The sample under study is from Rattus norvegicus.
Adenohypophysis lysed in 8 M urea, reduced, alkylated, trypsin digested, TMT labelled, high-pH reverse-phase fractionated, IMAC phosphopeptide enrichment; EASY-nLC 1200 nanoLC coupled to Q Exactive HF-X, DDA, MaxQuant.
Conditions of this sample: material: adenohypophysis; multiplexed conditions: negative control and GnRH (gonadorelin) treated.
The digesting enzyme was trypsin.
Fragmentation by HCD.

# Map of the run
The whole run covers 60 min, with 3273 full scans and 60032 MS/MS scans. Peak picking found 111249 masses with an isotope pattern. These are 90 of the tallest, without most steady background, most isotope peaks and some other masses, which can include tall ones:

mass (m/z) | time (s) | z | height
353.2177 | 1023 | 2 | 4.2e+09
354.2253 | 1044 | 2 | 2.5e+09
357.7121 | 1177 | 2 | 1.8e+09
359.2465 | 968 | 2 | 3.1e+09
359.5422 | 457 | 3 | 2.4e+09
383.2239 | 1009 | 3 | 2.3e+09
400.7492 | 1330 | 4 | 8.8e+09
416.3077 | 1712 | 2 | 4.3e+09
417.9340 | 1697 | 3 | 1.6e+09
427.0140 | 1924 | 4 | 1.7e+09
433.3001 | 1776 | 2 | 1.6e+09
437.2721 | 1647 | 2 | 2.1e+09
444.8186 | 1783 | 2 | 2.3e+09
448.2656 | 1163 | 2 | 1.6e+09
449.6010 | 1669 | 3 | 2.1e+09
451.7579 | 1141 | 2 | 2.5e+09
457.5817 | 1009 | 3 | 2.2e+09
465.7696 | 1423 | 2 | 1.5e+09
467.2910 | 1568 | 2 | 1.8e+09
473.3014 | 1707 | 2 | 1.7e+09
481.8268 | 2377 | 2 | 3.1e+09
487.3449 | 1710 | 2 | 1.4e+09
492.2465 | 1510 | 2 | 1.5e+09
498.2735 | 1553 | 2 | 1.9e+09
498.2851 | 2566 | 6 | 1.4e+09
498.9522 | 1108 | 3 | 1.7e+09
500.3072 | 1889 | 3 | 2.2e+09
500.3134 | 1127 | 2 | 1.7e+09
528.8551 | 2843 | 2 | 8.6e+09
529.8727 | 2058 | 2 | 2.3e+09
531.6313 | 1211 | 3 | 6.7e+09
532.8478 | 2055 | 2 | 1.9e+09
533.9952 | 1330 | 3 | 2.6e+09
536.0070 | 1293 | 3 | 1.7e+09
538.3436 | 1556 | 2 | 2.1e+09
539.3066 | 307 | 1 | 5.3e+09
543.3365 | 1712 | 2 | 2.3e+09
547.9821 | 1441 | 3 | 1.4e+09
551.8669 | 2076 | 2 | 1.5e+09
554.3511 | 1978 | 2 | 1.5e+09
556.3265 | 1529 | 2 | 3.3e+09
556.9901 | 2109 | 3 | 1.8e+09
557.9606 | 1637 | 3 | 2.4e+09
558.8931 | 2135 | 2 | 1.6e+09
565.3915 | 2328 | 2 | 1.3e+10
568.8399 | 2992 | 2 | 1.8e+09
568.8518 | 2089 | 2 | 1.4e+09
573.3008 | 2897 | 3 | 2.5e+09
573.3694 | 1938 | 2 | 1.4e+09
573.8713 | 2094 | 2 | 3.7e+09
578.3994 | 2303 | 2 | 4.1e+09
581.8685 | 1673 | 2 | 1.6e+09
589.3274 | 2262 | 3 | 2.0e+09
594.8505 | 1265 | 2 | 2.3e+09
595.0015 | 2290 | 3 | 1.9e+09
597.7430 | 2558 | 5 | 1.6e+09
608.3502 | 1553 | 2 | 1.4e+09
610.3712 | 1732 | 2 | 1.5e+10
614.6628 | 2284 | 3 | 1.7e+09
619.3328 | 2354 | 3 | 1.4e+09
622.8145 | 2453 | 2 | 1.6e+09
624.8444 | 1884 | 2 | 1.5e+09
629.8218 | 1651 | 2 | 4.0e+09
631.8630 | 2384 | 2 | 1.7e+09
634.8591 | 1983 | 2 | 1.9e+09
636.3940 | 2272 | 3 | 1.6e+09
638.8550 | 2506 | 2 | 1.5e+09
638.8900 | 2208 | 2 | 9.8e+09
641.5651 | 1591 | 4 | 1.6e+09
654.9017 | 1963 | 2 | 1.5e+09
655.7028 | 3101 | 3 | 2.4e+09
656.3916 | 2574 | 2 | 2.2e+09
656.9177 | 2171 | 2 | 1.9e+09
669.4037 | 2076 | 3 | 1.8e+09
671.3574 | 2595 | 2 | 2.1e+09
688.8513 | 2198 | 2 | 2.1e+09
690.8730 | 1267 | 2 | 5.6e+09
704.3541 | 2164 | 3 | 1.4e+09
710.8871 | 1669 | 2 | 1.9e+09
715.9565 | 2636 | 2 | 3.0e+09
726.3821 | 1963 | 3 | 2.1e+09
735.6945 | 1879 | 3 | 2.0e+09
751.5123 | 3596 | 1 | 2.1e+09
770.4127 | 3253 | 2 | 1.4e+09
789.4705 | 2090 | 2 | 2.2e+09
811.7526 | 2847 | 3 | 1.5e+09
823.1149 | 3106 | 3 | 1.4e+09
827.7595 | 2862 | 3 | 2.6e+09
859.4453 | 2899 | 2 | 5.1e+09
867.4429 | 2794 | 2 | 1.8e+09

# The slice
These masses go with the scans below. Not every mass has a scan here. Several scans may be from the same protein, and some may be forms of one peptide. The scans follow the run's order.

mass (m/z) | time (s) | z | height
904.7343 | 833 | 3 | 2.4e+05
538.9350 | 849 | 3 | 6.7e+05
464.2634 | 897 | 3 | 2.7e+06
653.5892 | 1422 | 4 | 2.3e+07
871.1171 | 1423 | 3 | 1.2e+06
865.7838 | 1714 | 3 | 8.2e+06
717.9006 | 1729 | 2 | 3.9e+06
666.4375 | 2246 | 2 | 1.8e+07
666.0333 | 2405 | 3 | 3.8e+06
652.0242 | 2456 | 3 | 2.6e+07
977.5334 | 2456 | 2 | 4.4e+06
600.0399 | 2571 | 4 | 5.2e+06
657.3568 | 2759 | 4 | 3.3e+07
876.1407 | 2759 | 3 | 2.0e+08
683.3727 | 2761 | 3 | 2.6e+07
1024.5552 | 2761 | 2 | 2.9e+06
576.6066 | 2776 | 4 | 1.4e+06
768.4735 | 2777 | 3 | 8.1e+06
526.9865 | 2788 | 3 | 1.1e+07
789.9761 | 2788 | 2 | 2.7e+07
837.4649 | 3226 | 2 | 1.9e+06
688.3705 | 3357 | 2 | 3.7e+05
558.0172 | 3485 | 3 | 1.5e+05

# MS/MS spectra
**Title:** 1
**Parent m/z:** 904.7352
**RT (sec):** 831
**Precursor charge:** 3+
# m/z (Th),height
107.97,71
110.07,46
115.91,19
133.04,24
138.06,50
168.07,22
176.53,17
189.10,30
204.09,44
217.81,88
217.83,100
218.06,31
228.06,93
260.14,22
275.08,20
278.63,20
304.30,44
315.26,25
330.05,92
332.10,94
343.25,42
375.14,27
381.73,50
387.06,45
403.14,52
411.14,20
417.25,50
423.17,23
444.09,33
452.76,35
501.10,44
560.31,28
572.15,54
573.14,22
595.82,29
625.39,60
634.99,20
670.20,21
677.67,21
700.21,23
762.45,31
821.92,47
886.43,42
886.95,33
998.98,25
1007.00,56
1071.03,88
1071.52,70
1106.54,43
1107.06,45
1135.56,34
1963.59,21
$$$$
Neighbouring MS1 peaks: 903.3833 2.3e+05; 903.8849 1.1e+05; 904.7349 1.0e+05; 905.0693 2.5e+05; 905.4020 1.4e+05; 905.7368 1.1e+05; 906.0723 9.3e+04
Matches:
  [TMT6plex]-IGPQHAATNASHGGNQGGQQAGGGC[Trioxidation]C[Carbamidomethyl] [very likely, 90%]
Labelled peaks:
  330.05 y2
  1071.03 b20++
  625.39 b4
  1007.00 b19++
  572.15 y6
  381.73 b5++
  417.25 b6++
  821.92 b15++
  110.07 Imm-H
  387.06 y3
  501.10 y5
  1106.54 b21++
  343.25 b1
  452.76 b7++
  444.09 y4
  762.45 b5
  595.82 b10++
  560.31 b9++
  315.26 a1
  133.04 Imm-C(cam)
  700.21 y7

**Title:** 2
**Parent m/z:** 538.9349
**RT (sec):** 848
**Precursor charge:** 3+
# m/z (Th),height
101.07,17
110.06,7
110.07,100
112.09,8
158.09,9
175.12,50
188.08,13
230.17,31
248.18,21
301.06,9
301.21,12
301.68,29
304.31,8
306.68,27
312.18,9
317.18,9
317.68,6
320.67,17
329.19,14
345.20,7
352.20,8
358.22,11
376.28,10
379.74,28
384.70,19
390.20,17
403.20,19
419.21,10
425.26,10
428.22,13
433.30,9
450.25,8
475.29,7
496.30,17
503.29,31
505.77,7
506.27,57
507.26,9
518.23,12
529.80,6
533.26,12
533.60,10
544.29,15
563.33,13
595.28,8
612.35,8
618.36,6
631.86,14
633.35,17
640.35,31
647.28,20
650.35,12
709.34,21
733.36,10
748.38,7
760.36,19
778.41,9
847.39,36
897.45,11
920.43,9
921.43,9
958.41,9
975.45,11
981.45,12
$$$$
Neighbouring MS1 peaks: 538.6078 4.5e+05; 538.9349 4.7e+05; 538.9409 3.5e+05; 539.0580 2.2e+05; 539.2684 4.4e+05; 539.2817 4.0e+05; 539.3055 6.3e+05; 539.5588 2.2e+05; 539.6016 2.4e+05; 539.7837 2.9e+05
Matches:
  [TMT6plex]-C[Carbamidomethyl]IHQSLEDNNR [near certain, 99%]
Labelled peaks:
  110.07 Imm-H
  175.12 y1
  847.39 y7
  640.35 b3
  230.17 tag ion
  503.29 b2
  647.28 y5
  384.70 b4++
  403.20 y3
  760.36 y6
  101.07 Imm-Q
  320.67 b3++
  390.20 b1
  428.22 b5++
  533.26 prec-NH3+++
  518.23 y4
  975.45 y8
  419.21 b5-H2O++
  158.09 y1-NH3
  958.41 y8-NH3
  112.09 Imm-R-NH3
  612.35 a3
  475.29 a2

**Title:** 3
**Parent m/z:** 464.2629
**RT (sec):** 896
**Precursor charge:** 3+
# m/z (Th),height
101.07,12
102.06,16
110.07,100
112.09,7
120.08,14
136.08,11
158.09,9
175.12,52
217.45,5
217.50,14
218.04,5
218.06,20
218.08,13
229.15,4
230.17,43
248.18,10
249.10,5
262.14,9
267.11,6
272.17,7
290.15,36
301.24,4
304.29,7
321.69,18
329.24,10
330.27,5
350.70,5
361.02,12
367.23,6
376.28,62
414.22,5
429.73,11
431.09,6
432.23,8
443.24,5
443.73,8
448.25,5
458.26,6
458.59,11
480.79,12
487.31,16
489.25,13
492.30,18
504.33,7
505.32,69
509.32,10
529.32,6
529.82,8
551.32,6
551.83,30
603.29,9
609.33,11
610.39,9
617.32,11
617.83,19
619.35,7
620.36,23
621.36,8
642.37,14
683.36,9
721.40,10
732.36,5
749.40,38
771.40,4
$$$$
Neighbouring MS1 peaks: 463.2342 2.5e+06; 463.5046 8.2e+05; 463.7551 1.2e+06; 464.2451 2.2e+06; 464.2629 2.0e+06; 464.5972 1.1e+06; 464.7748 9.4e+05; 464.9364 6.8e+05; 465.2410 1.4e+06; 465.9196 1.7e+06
Matches:
  [TMT6plex]-VYQEHEK[TMT6plex] [near certain, 98%]
Labelled peaks:
  110.07 Imm-H
  505.32 y2
  376.28 y1
  230.17 tag ion
  749.40 b4
  620.36 b3
  492.30 b2
  321.69 y3++
  487.31 y2-H2O
  102.06 Imm-E
  642.37 y3
  101.07 Imm-Q
  136.08 Imm-Y
  458.59 prec-NH3+++
  329.24 b1
  443.73 b5++
  458.26 prec-H2O+++
  267.11 int. EH
  249.10 int. EH-H2O
  301.24 a1

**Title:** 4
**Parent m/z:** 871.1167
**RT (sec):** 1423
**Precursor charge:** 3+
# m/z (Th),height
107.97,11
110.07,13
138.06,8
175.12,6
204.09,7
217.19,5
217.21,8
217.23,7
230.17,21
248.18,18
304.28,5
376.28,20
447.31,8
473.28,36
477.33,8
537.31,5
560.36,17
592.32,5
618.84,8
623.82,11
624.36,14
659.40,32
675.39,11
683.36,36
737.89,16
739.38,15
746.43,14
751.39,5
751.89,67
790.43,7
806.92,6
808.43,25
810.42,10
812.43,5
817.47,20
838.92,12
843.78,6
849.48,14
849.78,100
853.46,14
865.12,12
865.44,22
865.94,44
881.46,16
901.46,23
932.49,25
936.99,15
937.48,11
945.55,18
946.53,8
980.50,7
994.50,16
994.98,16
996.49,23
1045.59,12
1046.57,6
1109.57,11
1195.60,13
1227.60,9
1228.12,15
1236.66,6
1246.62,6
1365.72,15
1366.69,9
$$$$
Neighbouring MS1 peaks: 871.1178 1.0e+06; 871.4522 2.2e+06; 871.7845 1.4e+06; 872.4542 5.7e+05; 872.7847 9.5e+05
Matches:
  [TMT6plex]-NK[TMT6plex]EDQYEHLDAADM[Oxidation]TK[TMT6plex] [near certain, 98%]
Labelled peaks:
  849.78 prec-CH4SO+++
  751.89 b8++
  865.94 b10++
  473.28 b4++
  683.36 b7++
  808.43 b9++
  932.49 y7-CH4SO
  996.49 y7
  901.46 b11++
  865.44 prec-NH3+++
  230.17 tag ion
  817.47 y6-CH4SO
  376.28 y1
  945.55 b4
  560.36 y3-CH4SO
  994.50 b13++
  881.46 y6
  1365.72 b7
  739.38 y4
  936.99 b12++
  624.36 y3
  746.43 y5-CH4SO
  110.07 Imm-H
  865.12 prec-H2O+++
  623.82 y9++
  1109.57 y8
  675.39 y4-CH4SO
  810.42 y5
  618.84 b6++
  477.33 y2
  1236.66 b6
  1246.62 y9
  537.31 b5++

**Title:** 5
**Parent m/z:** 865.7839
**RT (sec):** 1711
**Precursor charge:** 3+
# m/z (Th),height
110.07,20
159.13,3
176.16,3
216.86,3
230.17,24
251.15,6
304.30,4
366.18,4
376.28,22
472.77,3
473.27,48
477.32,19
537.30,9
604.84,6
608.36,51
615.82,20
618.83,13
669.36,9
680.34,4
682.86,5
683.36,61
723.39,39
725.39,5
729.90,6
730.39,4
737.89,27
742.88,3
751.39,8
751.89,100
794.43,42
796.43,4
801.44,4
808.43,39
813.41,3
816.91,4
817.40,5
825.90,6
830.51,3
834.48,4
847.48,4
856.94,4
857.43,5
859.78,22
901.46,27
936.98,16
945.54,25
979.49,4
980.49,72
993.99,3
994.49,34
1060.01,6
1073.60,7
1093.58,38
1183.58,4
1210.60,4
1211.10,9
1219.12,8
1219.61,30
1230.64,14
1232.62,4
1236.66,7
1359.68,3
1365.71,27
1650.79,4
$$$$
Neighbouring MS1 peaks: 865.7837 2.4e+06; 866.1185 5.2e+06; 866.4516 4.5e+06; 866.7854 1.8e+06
Relative to scan 4, this peptide measures about 16.00 Da lighter. Recurring here: that scan's b7++, b8++, b9++, b11++, b12++, b13++, y1 and y2. Shifted by that mass: scan 4's y3 to 608.36, y4 to 723.39, y5 to 794.43, y7 to 980.49, y8 to 1093.58.
Matches:
  [TMT6plex]-NK[TMT6plex]EDQYEHLDAADMTK[TMT6plex] [near certain, 98%]
Labelled peaks:
  751.89 b8++
  980.49 y7
  683.36 b7++
  608.36 y3
  473.27 b4++
  794.43 y5
  723.39 y4
  808.43 b9++
  1093.58 y8
  994.49 b13++
  901.46 b11++
  1365.71 b7
  945.54 b4
  230.17 tag ion
  859.78 prec-H2O+++
  376.28 y1
  110.07 Imm-H
  615.82 y9++
  477.32 y2
  936.98 b12++
  1230.64 y9
  618.83 b6++
  537.30 b5++
  751.39 y15+++
  1236.66 b6
  1073.60 b5
  251.15 int. HL
  1060.01 b14++
  825.90 y12++
  857.43 b10-NH3++
  1650.79 y12
  366.18 int. HLD
  680.34 y10++
  856.94 b10-H2O++
  742.88 b8-H2O++
  1359.68 y10

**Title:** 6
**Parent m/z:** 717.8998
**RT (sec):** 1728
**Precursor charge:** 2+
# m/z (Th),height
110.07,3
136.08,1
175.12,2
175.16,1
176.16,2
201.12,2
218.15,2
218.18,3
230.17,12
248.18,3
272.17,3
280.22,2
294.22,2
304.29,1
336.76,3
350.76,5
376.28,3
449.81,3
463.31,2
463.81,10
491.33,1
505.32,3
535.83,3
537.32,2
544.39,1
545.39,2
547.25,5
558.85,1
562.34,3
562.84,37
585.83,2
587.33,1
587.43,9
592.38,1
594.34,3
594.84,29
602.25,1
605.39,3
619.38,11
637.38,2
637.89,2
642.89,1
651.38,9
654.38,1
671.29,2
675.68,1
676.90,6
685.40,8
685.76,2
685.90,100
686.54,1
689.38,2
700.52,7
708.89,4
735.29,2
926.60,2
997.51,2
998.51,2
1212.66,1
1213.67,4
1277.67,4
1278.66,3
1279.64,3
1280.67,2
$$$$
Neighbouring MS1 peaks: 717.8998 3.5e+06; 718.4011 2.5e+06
Matches:
  [TMT6plex]-K[TMT6plex]LPEM[Oxidation]DID [near certain, 99%]
Labelled peaks:
  685.90 prec-CH4SO++
  594.84 b6++
  230.17 tag ion
  463.81 b4++
  587.43 b1
  651.38 b7++
  700.52 b2
  708.89 prec-H2O++
  537.32 b5++
  671.29 y6-CH4SO
  735.29 y6
  926.60 b4
  585.83 b6-H2O++
  602.25 int. PEM[Oxidation]DI

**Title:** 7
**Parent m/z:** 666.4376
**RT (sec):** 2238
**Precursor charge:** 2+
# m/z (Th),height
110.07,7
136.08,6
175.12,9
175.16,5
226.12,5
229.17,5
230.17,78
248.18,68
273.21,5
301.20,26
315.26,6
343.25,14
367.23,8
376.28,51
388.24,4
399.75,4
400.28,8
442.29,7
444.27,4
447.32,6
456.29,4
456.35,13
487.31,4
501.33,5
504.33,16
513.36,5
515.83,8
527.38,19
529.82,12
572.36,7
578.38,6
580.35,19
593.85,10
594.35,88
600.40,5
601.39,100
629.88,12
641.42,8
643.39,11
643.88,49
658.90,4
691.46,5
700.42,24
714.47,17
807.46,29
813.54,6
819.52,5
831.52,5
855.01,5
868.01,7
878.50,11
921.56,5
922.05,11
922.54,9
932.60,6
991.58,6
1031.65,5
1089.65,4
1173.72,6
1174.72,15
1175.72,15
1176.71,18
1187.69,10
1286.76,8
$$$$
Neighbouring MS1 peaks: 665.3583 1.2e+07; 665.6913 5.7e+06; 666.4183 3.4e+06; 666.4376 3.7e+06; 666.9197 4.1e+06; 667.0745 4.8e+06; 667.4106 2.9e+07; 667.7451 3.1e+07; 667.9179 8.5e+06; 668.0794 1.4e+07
Matches:
  [TMT6plex]-AVIQLTTK[TMT6plex] [very likely, 90%]
Labelled peaks:
  230.17 tag ion
  376.28 y1
  301.20 b1
  400.28 b2
  641.42 b4
  578.38 y3
  932.60 y6
  819.52 y5
  273.21 a1
  513.36 b3
  691.46 y4

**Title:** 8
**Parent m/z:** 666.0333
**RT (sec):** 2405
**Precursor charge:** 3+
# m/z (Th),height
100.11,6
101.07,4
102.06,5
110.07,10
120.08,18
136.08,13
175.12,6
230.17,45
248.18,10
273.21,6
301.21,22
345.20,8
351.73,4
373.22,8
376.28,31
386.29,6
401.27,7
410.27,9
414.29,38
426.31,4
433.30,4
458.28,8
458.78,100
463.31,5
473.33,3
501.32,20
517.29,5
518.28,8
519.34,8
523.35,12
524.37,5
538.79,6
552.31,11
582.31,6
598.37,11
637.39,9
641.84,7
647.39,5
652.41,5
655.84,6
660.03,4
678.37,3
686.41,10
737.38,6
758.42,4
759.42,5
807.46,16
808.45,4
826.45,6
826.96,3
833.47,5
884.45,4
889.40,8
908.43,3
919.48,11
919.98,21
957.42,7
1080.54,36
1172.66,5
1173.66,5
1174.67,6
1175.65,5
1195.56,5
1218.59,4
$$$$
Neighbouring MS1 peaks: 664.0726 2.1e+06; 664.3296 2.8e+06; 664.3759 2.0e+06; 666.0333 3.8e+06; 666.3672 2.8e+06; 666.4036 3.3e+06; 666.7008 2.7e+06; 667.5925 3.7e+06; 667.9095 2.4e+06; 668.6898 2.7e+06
Matches:
  [TMT6plex]-DK[TMT6plex]VN[Deamidated]C[Carbamidomethyl]SFYFK[TMT6plex] [near certain, 99%]
Labelled peaks:
  458.78 b4++
  230.17 tag ion
  1080.54 y6
  376.28 y1
  120.08 Imm-F
  136.08 Imm-Y
  523.35 y2
  686.41 y3
  345.20 b1
  401.27 b3++
  538.79 b5++
  826.45 y9++
  655.84 b7++
  737.38 b8++
  582.31 b6++
  833.47 y4
  1195.56 y7
  660.03 prec-H2O+++
  351.73 b2++

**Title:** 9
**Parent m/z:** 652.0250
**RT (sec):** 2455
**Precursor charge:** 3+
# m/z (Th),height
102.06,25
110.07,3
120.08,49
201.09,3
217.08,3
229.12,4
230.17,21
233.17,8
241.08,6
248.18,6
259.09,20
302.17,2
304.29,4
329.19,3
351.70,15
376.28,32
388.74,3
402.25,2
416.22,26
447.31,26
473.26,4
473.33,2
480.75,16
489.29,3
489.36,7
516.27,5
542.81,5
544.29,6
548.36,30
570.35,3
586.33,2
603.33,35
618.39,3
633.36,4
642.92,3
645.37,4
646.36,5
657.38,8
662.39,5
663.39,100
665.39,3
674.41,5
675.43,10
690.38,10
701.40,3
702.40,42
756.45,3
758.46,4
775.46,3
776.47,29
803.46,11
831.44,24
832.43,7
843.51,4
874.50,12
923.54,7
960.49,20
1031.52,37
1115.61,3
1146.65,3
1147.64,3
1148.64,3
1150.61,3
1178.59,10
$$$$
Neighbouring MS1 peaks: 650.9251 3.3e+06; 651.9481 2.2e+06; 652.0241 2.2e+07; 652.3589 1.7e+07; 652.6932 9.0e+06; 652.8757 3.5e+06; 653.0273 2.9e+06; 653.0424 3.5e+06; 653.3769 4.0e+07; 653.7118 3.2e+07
Matches:
  [TMT6plex]-TASNVEEAFIN[Deamidated]TAK[TMT6plex] [near certain, 99%]
Labelled peaks:
  663.39 y4
  120.08 Imm-F
  702.40 b5
  1031.52 b8
  603.33 b4
  376.28 y1
  548.36 y3
  776.47 y5
  447.31 y2
  102.06 Imm-E
  831.44 b6
  230.17 tag ion
  960.49 b7
  259.09 int. EE
  1178.59 b9
  923.54 y6
  241.08 int. EE-H2O
  646.36 y4-NH3
  674.41 a5
  758.46 y5-H2O
  229.12 int. VE
  388.74 y5++
  489.29 b3
  201.09 int. EA
  217.08 int. N[Deamidated]T

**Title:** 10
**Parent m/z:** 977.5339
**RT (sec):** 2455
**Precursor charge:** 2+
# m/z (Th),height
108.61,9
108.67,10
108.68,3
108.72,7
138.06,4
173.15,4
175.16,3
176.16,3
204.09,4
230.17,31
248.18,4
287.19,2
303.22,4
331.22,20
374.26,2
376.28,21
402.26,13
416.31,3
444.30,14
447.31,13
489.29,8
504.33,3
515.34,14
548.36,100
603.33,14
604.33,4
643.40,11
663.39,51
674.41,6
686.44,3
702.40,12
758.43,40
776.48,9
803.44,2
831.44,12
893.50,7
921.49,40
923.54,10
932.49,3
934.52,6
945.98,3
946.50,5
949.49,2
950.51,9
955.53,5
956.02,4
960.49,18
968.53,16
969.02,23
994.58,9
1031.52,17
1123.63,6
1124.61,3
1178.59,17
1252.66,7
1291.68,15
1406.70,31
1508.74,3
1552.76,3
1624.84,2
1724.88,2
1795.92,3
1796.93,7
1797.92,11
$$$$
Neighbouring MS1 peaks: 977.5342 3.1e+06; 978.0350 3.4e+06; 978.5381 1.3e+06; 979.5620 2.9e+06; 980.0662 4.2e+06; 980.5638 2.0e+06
The same neutral mass as scan 9, in a different charge state and at about the same time. Shared peaks include scan 9's b8, b9, y1, y2, y3, y4, y5 and y6.
Matches:
  [TMT6plex]-TASNVEEAFIN[Deamidated]TAK[TMT6plex] [near certain, 99%]
Labelled peaks:
  548.36 y3
  663.39 y4
  1406.70 b11
  230.17 tag ion
  969.02 prec-NH3++
  376.28 y1
  331.22 b1
  960.49 b7
  1031.52 b8
  1178.59 b9
  968.53 prec-H2O++
  1291.68 b10
  603.33 b4
  447.31 y2
  402.26 b2
  702.40 b5
  831.44 b6
  923.54 y6
  776.48 y5
  994.58 y7
  489.29 b3
  1252.66 y9
  674.41 a5
  1123.63 y8
  303.22 a1
  932.49 a7
  374.26 a2
  803.44 a6

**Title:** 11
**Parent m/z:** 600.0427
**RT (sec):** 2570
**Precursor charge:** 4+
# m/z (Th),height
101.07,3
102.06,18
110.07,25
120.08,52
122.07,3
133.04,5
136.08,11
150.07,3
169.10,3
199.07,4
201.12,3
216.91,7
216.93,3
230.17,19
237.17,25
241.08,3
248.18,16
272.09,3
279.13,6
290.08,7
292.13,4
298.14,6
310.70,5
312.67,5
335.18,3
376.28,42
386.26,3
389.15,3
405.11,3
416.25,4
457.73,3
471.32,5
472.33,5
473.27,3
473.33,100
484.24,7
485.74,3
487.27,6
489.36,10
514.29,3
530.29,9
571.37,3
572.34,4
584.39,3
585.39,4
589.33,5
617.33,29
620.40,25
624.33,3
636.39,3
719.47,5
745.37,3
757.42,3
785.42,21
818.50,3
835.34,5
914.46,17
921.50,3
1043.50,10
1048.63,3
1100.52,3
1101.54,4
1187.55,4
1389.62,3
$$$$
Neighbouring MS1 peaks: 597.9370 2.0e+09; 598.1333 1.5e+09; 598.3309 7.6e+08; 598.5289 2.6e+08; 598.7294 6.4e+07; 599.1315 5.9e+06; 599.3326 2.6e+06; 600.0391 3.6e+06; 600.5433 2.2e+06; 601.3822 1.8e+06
Matches:
  [TMT6plex]-WNSPAEEGSSDC[Carbamidomethyl]EVFPK[TMT6plex] [near certain, 99%]
Labelled peaks:
  473.33 y2
  120.08 Imm-F
  376.28 y1
  617.33 b3
  620.40 y3
  237.17 y2++
  785.42 b5
  230.17 tag ion
  102.06 Imm-E
  914.46 b6
  1043.50 b7
  530.29 b2
  290.08 int. C[Carbamidomethyl]E
  298.14 int. PAE
  133.04 Imm-C(cam)
  310.70 y3++
  589.33 a3
  719.47 y4
  416.25 b1
  1187.55 b9
  757.42 a5
  1100.52 b8
  169.10 int. PA
  1389.62 b11
  405.11 int. DC[Carbamidomethyl]E
  389.15 int. C[Carbamidomethyl]EV

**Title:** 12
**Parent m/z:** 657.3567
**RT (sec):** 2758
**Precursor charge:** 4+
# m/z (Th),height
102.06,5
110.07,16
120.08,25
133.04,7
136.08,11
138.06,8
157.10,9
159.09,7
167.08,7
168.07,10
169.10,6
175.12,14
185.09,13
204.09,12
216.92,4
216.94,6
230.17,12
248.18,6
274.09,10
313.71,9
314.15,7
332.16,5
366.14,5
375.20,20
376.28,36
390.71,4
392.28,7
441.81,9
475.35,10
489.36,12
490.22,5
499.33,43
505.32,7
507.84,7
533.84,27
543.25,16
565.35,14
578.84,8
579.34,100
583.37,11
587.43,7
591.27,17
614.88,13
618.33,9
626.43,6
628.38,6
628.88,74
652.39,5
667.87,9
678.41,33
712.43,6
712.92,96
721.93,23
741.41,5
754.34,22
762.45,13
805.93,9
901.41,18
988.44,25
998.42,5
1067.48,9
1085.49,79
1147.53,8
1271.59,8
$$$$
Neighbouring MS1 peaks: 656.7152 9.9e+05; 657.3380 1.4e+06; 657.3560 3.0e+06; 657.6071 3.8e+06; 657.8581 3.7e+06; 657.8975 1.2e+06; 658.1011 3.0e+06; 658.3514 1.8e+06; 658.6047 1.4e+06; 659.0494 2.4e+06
Matches:
  [TMT6plex]-K[TMT6plex]PVVDC[Carbamidomethyl]VVSVPSFYTDAER [near certain, 99%]
Labelled peaks:
  579.34 b6++
  712.92 b9-H2O++
  1085.49 y9
  628.88 b7++
  499.33 b5++
  678.41 b8++
  988.44 y8
  120.08 Imm-F
  721.93 b9++
  754.34 y6
  375.20 y3
  901.41 y7
  591.27 y5
  543.25 y9++
  175.12 y1
  762.45 b10-H2O++
  185.09 int. PS
  230.17 tag ion
  136.08 Imm-Y
  441.81 b4++
  157.10 int. PS-CO
  1067.48 y9-H2O
  1271.59 y11
  167.08 int. PS-H2O
  392.28 b3++
  587.43 b1
  314.15 int. PSF-H2O
  133.04 Imm-C(cam)
  490.22 y4
  332.16 int. PSF
  102.06 Imm-E

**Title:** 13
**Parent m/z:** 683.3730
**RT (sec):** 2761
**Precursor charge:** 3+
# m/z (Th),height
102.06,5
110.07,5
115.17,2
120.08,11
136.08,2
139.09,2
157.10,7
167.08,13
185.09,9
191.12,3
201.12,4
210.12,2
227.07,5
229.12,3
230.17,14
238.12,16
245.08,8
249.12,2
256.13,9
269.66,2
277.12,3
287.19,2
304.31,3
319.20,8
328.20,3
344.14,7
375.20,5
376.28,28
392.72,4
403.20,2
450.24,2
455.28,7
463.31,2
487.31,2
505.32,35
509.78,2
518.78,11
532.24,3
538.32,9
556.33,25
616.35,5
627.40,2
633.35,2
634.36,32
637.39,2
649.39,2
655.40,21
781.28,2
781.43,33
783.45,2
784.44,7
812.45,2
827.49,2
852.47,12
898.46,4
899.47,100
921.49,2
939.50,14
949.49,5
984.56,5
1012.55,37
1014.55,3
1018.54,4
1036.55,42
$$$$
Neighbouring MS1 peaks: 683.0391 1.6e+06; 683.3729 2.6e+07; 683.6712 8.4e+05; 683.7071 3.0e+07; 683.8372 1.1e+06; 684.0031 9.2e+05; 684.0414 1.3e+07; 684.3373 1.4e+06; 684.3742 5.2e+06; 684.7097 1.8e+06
Matches:
  [TMT6plex]-GPATVEDLPSAFEEK[TMT6plex] [near certain, 99%]
Labelled peaks:
  899.47 b7
  1036.55 y7
  1012.55 b8
  505.32 y2
  781.43 y4
  634.36 y3
  376.28 y1
  556.33 b4
  655.40 b5
  238.12 int. PSA-H2O
  939.50 y6
  230.17 tag ion
  167.08 int. PS-H2O
  852.47 y5
  120.08 Imm-F
  518.78 y7++
  256.13 int. PSA
  538.32 b4-H2O
  185.09 int. PS
  245.08 int. ED
  784.44 b6
  455.28 b3
  157.10 int. PS-CO
  344.14 int. VED
  102.06 Imm-E
  227.07 int. ED-H2O
  984.56 a8
  616.35 y3-H2O
  201.12 int. TV
  1018.54 y7-H2O
  277.12 int. FE
  532.24 int. PSAFE
  229.12 int. VE
  403.20 int. PSAF
  487.31 y2-H2O
  249.12 int. FE-CO
  287.19 b1
  921.49 y6-H2O
  509.78 y7-H2O++
  637.39 b5-H2O

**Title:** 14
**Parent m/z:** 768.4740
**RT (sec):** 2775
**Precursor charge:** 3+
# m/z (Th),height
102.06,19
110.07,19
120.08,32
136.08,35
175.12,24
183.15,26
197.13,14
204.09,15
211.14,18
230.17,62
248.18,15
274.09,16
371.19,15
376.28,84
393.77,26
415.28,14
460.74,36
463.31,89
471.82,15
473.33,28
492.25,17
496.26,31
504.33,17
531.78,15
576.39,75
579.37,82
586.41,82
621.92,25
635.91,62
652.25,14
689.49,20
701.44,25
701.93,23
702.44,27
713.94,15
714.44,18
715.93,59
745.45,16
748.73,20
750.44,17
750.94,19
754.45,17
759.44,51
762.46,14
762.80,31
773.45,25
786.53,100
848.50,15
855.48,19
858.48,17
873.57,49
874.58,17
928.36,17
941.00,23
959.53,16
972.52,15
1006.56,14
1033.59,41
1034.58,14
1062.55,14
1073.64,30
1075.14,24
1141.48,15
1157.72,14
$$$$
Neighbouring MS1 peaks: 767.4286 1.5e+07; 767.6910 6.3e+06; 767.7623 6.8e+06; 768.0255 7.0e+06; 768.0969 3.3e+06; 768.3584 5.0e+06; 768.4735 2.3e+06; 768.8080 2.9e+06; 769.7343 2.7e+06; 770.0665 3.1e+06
Matches:
  [TMT6plex]-IK[TMT6plex]ELTNIC[Carbamidomethyl]SPIISK[TMT6plex] [near certain, 99%]
Labelled peaks:
  786.53 y5
  463.31 y2
  376.28 y1
  579.37 b6++
  576.39 y3
  635.91 b7++
  230.17 tag ion
  715.93 b8++
  759.44 b9++
  873.57 y6
  1033.59 y7
  762.80 prec-NH3+++
  393.77 y5++
  183.15 int. PI-CO
  701.44 int. K[TMT6plex]ELT
  750.94 b9-NH3++
  102.06 Imm-E
  211.14 int. PI
  750.44 b9-H2O++
  471.82 b4++
  415.28 b3++

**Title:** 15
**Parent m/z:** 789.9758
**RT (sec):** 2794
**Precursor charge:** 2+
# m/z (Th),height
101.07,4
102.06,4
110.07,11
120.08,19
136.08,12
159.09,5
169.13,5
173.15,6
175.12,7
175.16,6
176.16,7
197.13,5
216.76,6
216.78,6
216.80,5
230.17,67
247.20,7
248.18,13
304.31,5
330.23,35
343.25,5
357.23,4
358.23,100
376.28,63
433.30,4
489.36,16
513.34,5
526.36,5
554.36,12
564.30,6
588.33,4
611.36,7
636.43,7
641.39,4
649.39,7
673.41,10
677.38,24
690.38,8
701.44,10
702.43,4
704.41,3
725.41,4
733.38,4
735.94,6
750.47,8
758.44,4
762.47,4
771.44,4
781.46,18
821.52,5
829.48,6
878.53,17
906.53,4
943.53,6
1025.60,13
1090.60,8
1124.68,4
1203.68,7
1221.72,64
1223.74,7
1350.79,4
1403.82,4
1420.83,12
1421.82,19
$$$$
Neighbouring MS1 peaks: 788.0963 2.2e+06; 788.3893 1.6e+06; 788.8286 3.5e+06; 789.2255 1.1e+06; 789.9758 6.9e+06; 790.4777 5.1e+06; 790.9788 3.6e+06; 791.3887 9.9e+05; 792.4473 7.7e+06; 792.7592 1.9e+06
Matches:
  [TMT6plex]-QPVFGANFIK[TMT6plex] [near certain, 99%]
Labelled peaks:
  358.23 b1
  230.17 tag ion
  1221.72 y9
  376.28 y1
  330.23 a1
  120.08 Imm-F
  781.46 prec-NH3++
  878.53 y6
  489.36 y2
  1025.60 y7
  554.36 b3
  750.47 y4
  1090.60 b8
  636.43 y3
  1203.68 b9
  611.36 y9++
  943.53 b7
  829.48 b6
  169.13 int. PV-CO
  197.13 int. PV
  526.36 a3
  821.52 y5
  758.44 b5
  101.07 Imm-Q
  1124.68 y8

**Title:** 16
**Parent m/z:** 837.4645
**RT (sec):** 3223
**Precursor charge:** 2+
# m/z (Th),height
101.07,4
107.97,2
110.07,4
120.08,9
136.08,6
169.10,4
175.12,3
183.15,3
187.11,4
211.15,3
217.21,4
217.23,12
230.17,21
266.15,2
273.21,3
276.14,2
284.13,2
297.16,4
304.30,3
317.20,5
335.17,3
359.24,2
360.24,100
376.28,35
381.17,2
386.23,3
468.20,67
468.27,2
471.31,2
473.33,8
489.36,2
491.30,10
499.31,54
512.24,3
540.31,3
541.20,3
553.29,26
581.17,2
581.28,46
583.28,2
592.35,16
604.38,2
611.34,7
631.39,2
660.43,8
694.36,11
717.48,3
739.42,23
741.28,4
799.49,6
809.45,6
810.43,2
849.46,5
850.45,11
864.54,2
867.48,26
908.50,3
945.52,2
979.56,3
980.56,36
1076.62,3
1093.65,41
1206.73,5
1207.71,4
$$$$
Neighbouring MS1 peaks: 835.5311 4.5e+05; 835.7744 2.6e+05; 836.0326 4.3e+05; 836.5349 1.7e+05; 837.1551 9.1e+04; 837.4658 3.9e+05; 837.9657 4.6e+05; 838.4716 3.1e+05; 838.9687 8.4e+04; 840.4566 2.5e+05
Matches:
  [TMT6plex]-SC[Trioxidation]LLLQFTDK[TMT6plex] [very likely, 90%]
Labelled peaks:
  468.20 b2
  581.28 b3
  1093.65 y7
  980.56 y6
  376.28 y1
  553.29 a3
  867.48 y5
  739.42 y4
  230.17 tag ion
  592.35 y3
  694.36 b4
  850.45 y5-NH3
  491.30 y2
  120.08 Imm-F
  317.20 b1
  1206.73 y8
  849.46 y5-H2O
  101.07 Imm-Q
  1076.62 y7-NH3
  276.14 int. QF

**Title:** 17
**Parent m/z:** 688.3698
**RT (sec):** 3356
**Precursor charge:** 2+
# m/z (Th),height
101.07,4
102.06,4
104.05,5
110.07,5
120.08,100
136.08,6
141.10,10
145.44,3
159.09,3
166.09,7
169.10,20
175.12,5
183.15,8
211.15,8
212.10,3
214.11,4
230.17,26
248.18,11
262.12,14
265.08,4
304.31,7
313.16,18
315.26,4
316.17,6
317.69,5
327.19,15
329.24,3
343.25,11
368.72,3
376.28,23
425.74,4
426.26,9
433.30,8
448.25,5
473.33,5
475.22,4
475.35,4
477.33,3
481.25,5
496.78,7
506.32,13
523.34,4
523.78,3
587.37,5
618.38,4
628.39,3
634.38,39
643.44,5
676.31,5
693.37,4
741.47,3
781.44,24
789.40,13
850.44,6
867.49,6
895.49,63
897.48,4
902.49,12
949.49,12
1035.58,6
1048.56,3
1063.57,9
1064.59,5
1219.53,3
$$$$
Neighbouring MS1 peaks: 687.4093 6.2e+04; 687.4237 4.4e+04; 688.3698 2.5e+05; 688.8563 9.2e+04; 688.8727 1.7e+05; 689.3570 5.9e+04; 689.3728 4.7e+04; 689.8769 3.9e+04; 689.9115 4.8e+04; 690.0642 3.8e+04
Matches:
  [TMT6plex]-LYQFNPAFF [near certain, 99%]
Labelled peaks:
  120.08 Imm-F
  895.49 b5
  634.38 b3
  230.17 tag ion
  781.44 b4
  169.10 int. PA
  313.16 y2
  262.12 int. FN
  506.32 b2
  343.25 b1
  141.10 int. PA-CO
  166.09 y1
  316.17 int. PAF
  136.08 Imm-Y
  867.49 a5
  481.25 y4
  315.26 a1
  101.07 Imm-Q
  212.10 int. NP

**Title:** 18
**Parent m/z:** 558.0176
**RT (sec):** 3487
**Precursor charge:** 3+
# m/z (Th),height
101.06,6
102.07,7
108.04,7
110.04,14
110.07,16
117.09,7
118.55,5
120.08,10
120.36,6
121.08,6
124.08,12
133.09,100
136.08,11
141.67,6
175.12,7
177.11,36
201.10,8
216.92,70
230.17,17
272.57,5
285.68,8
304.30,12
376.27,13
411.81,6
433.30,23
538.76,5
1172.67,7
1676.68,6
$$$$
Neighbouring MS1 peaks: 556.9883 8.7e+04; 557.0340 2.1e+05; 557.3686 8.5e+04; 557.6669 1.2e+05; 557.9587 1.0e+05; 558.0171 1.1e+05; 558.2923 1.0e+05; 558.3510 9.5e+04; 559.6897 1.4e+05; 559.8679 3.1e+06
Matches: no peptide assigned

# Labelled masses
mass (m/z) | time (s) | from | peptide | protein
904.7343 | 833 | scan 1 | [TMT6plex]-IGPQHAATNASHGGNQGGQQAGGGC[Trioxidation]C[Carbamidomethyl] | Rab2a
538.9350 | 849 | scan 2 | [TMT6plex]-C[Carbamidomethyl]IHQSLEDNNR | Cop1
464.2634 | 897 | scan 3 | [TMT6plex]-VYQEHEK[TMT6plex] | Cop1
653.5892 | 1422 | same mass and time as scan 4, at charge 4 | [TMT6plex]-NK[TMT6plex]EDQYEHLDAADM[Oxidation]TK[TMT6plex] | Hspa4
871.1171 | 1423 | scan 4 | [TMT6plex]-NK[TMT6plex]EDQYEHLDAADM[Oxidation]TK[TMT6plex] | Hspa4
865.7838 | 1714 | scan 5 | [TMT6plex]-NK[TMT6plex]EDQYEHLDAADMTK[TMT6plex] | Hspa4
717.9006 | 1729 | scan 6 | [TMT6plex]-K[TMT6plex]LPEM[Oxidation]DID | Hspa4
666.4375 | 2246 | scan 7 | [TMT6plex]-AVIQLTTK[TMT6plex] | Hid1
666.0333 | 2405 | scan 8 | [TMT6plex]-DK[TMT6plex]VN[Deamidated]C[Carbamidomethyl]SFYFK[TMT6plex] | a variant or close relative of U2af1
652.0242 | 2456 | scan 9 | [TMT6plex]-TASNVEEAFIN[Deamidated]TAK[TMT6plex] | Rab2a
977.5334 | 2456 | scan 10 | [TMT6plex]-TASNVEEAFIN[Deamidated]TAK[TMT6plex] | Rab2a
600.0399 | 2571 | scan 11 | [TMT6plex]-WNSPAEEGSSDC[Carbamidomethyl]EVFPK[TMT6plex] | Hspa4
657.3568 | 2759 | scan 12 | [TMT6plex]-K[TMT6plex]PVVDC[Carbamidomethyl]VVSVPSFYTDAER | Hspa4
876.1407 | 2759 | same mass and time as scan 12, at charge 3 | [TMT6plex]-K[TMT6plex]PVVDC[Carbamidomethyl]VVSVPSFYTDAER | Hspa4
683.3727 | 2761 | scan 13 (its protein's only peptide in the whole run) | [TMT6plex]-GPATVEDLPSAFEEK[TMT6plex] | Gipc1 (rests on one peptide)
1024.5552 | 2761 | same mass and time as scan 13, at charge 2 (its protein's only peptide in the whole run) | [TMT6plex]-GPATVEDLPSAFEEK[TMT6plex] | Gipc1 (rests on one peptide)
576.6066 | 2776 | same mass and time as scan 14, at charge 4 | [TMT6plex]-IK[TMT6plex]ELTNIC[Carbamidomethyl]SPIISK[TMT6plex] | Hspa4
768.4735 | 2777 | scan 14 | [TMT6plex]-IK[TMT6plex]ELTNIC[Carbamidomethyl]SPIISK[TMT6plex] | Hspa4
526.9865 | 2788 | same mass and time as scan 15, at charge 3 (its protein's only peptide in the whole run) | [TMT6plex]-QPVFGANFIK[TMT6plex] | Wbp2 (rests on one peptide)
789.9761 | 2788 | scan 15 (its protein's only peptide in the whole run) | [TMT6plex]-QPVFGANFIK[TMT6plex] | Wbp2 (rests on one peptide)
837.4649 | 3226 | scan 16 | [TMT6plex]-SC[Trioxidation]LLLQFTDK[TMT6plex] | Rab2a
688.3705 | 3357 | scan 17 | [TMT6plex]-LYQFNPAFF | Eif3k
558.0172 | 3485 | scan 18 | not assigned | -

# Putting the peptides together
- Scans 1, 9, 10 and 16: 3 peptides of Ras-related protein Rab-2A (Rab2a, P05712). These scans cover residues 20-29, 152-165 and 187-212 of its 212 residues.
- Scans 2 and 3: 2 peptides of COP1, E3 ubiquitin ligase (Cop1, A0A096UWG1). These scans cover residues 161-171 and 510-516 of its 733 residues.
- Scans 4, 5, 6, 11, 12 and 14: 5 peptides of Heat shock 70 kDa protein 4 (Hspa4, O88600). These scans cover residues 135-153, 406-422, 718-733, 772-785 and 833-840 of its 840 residues.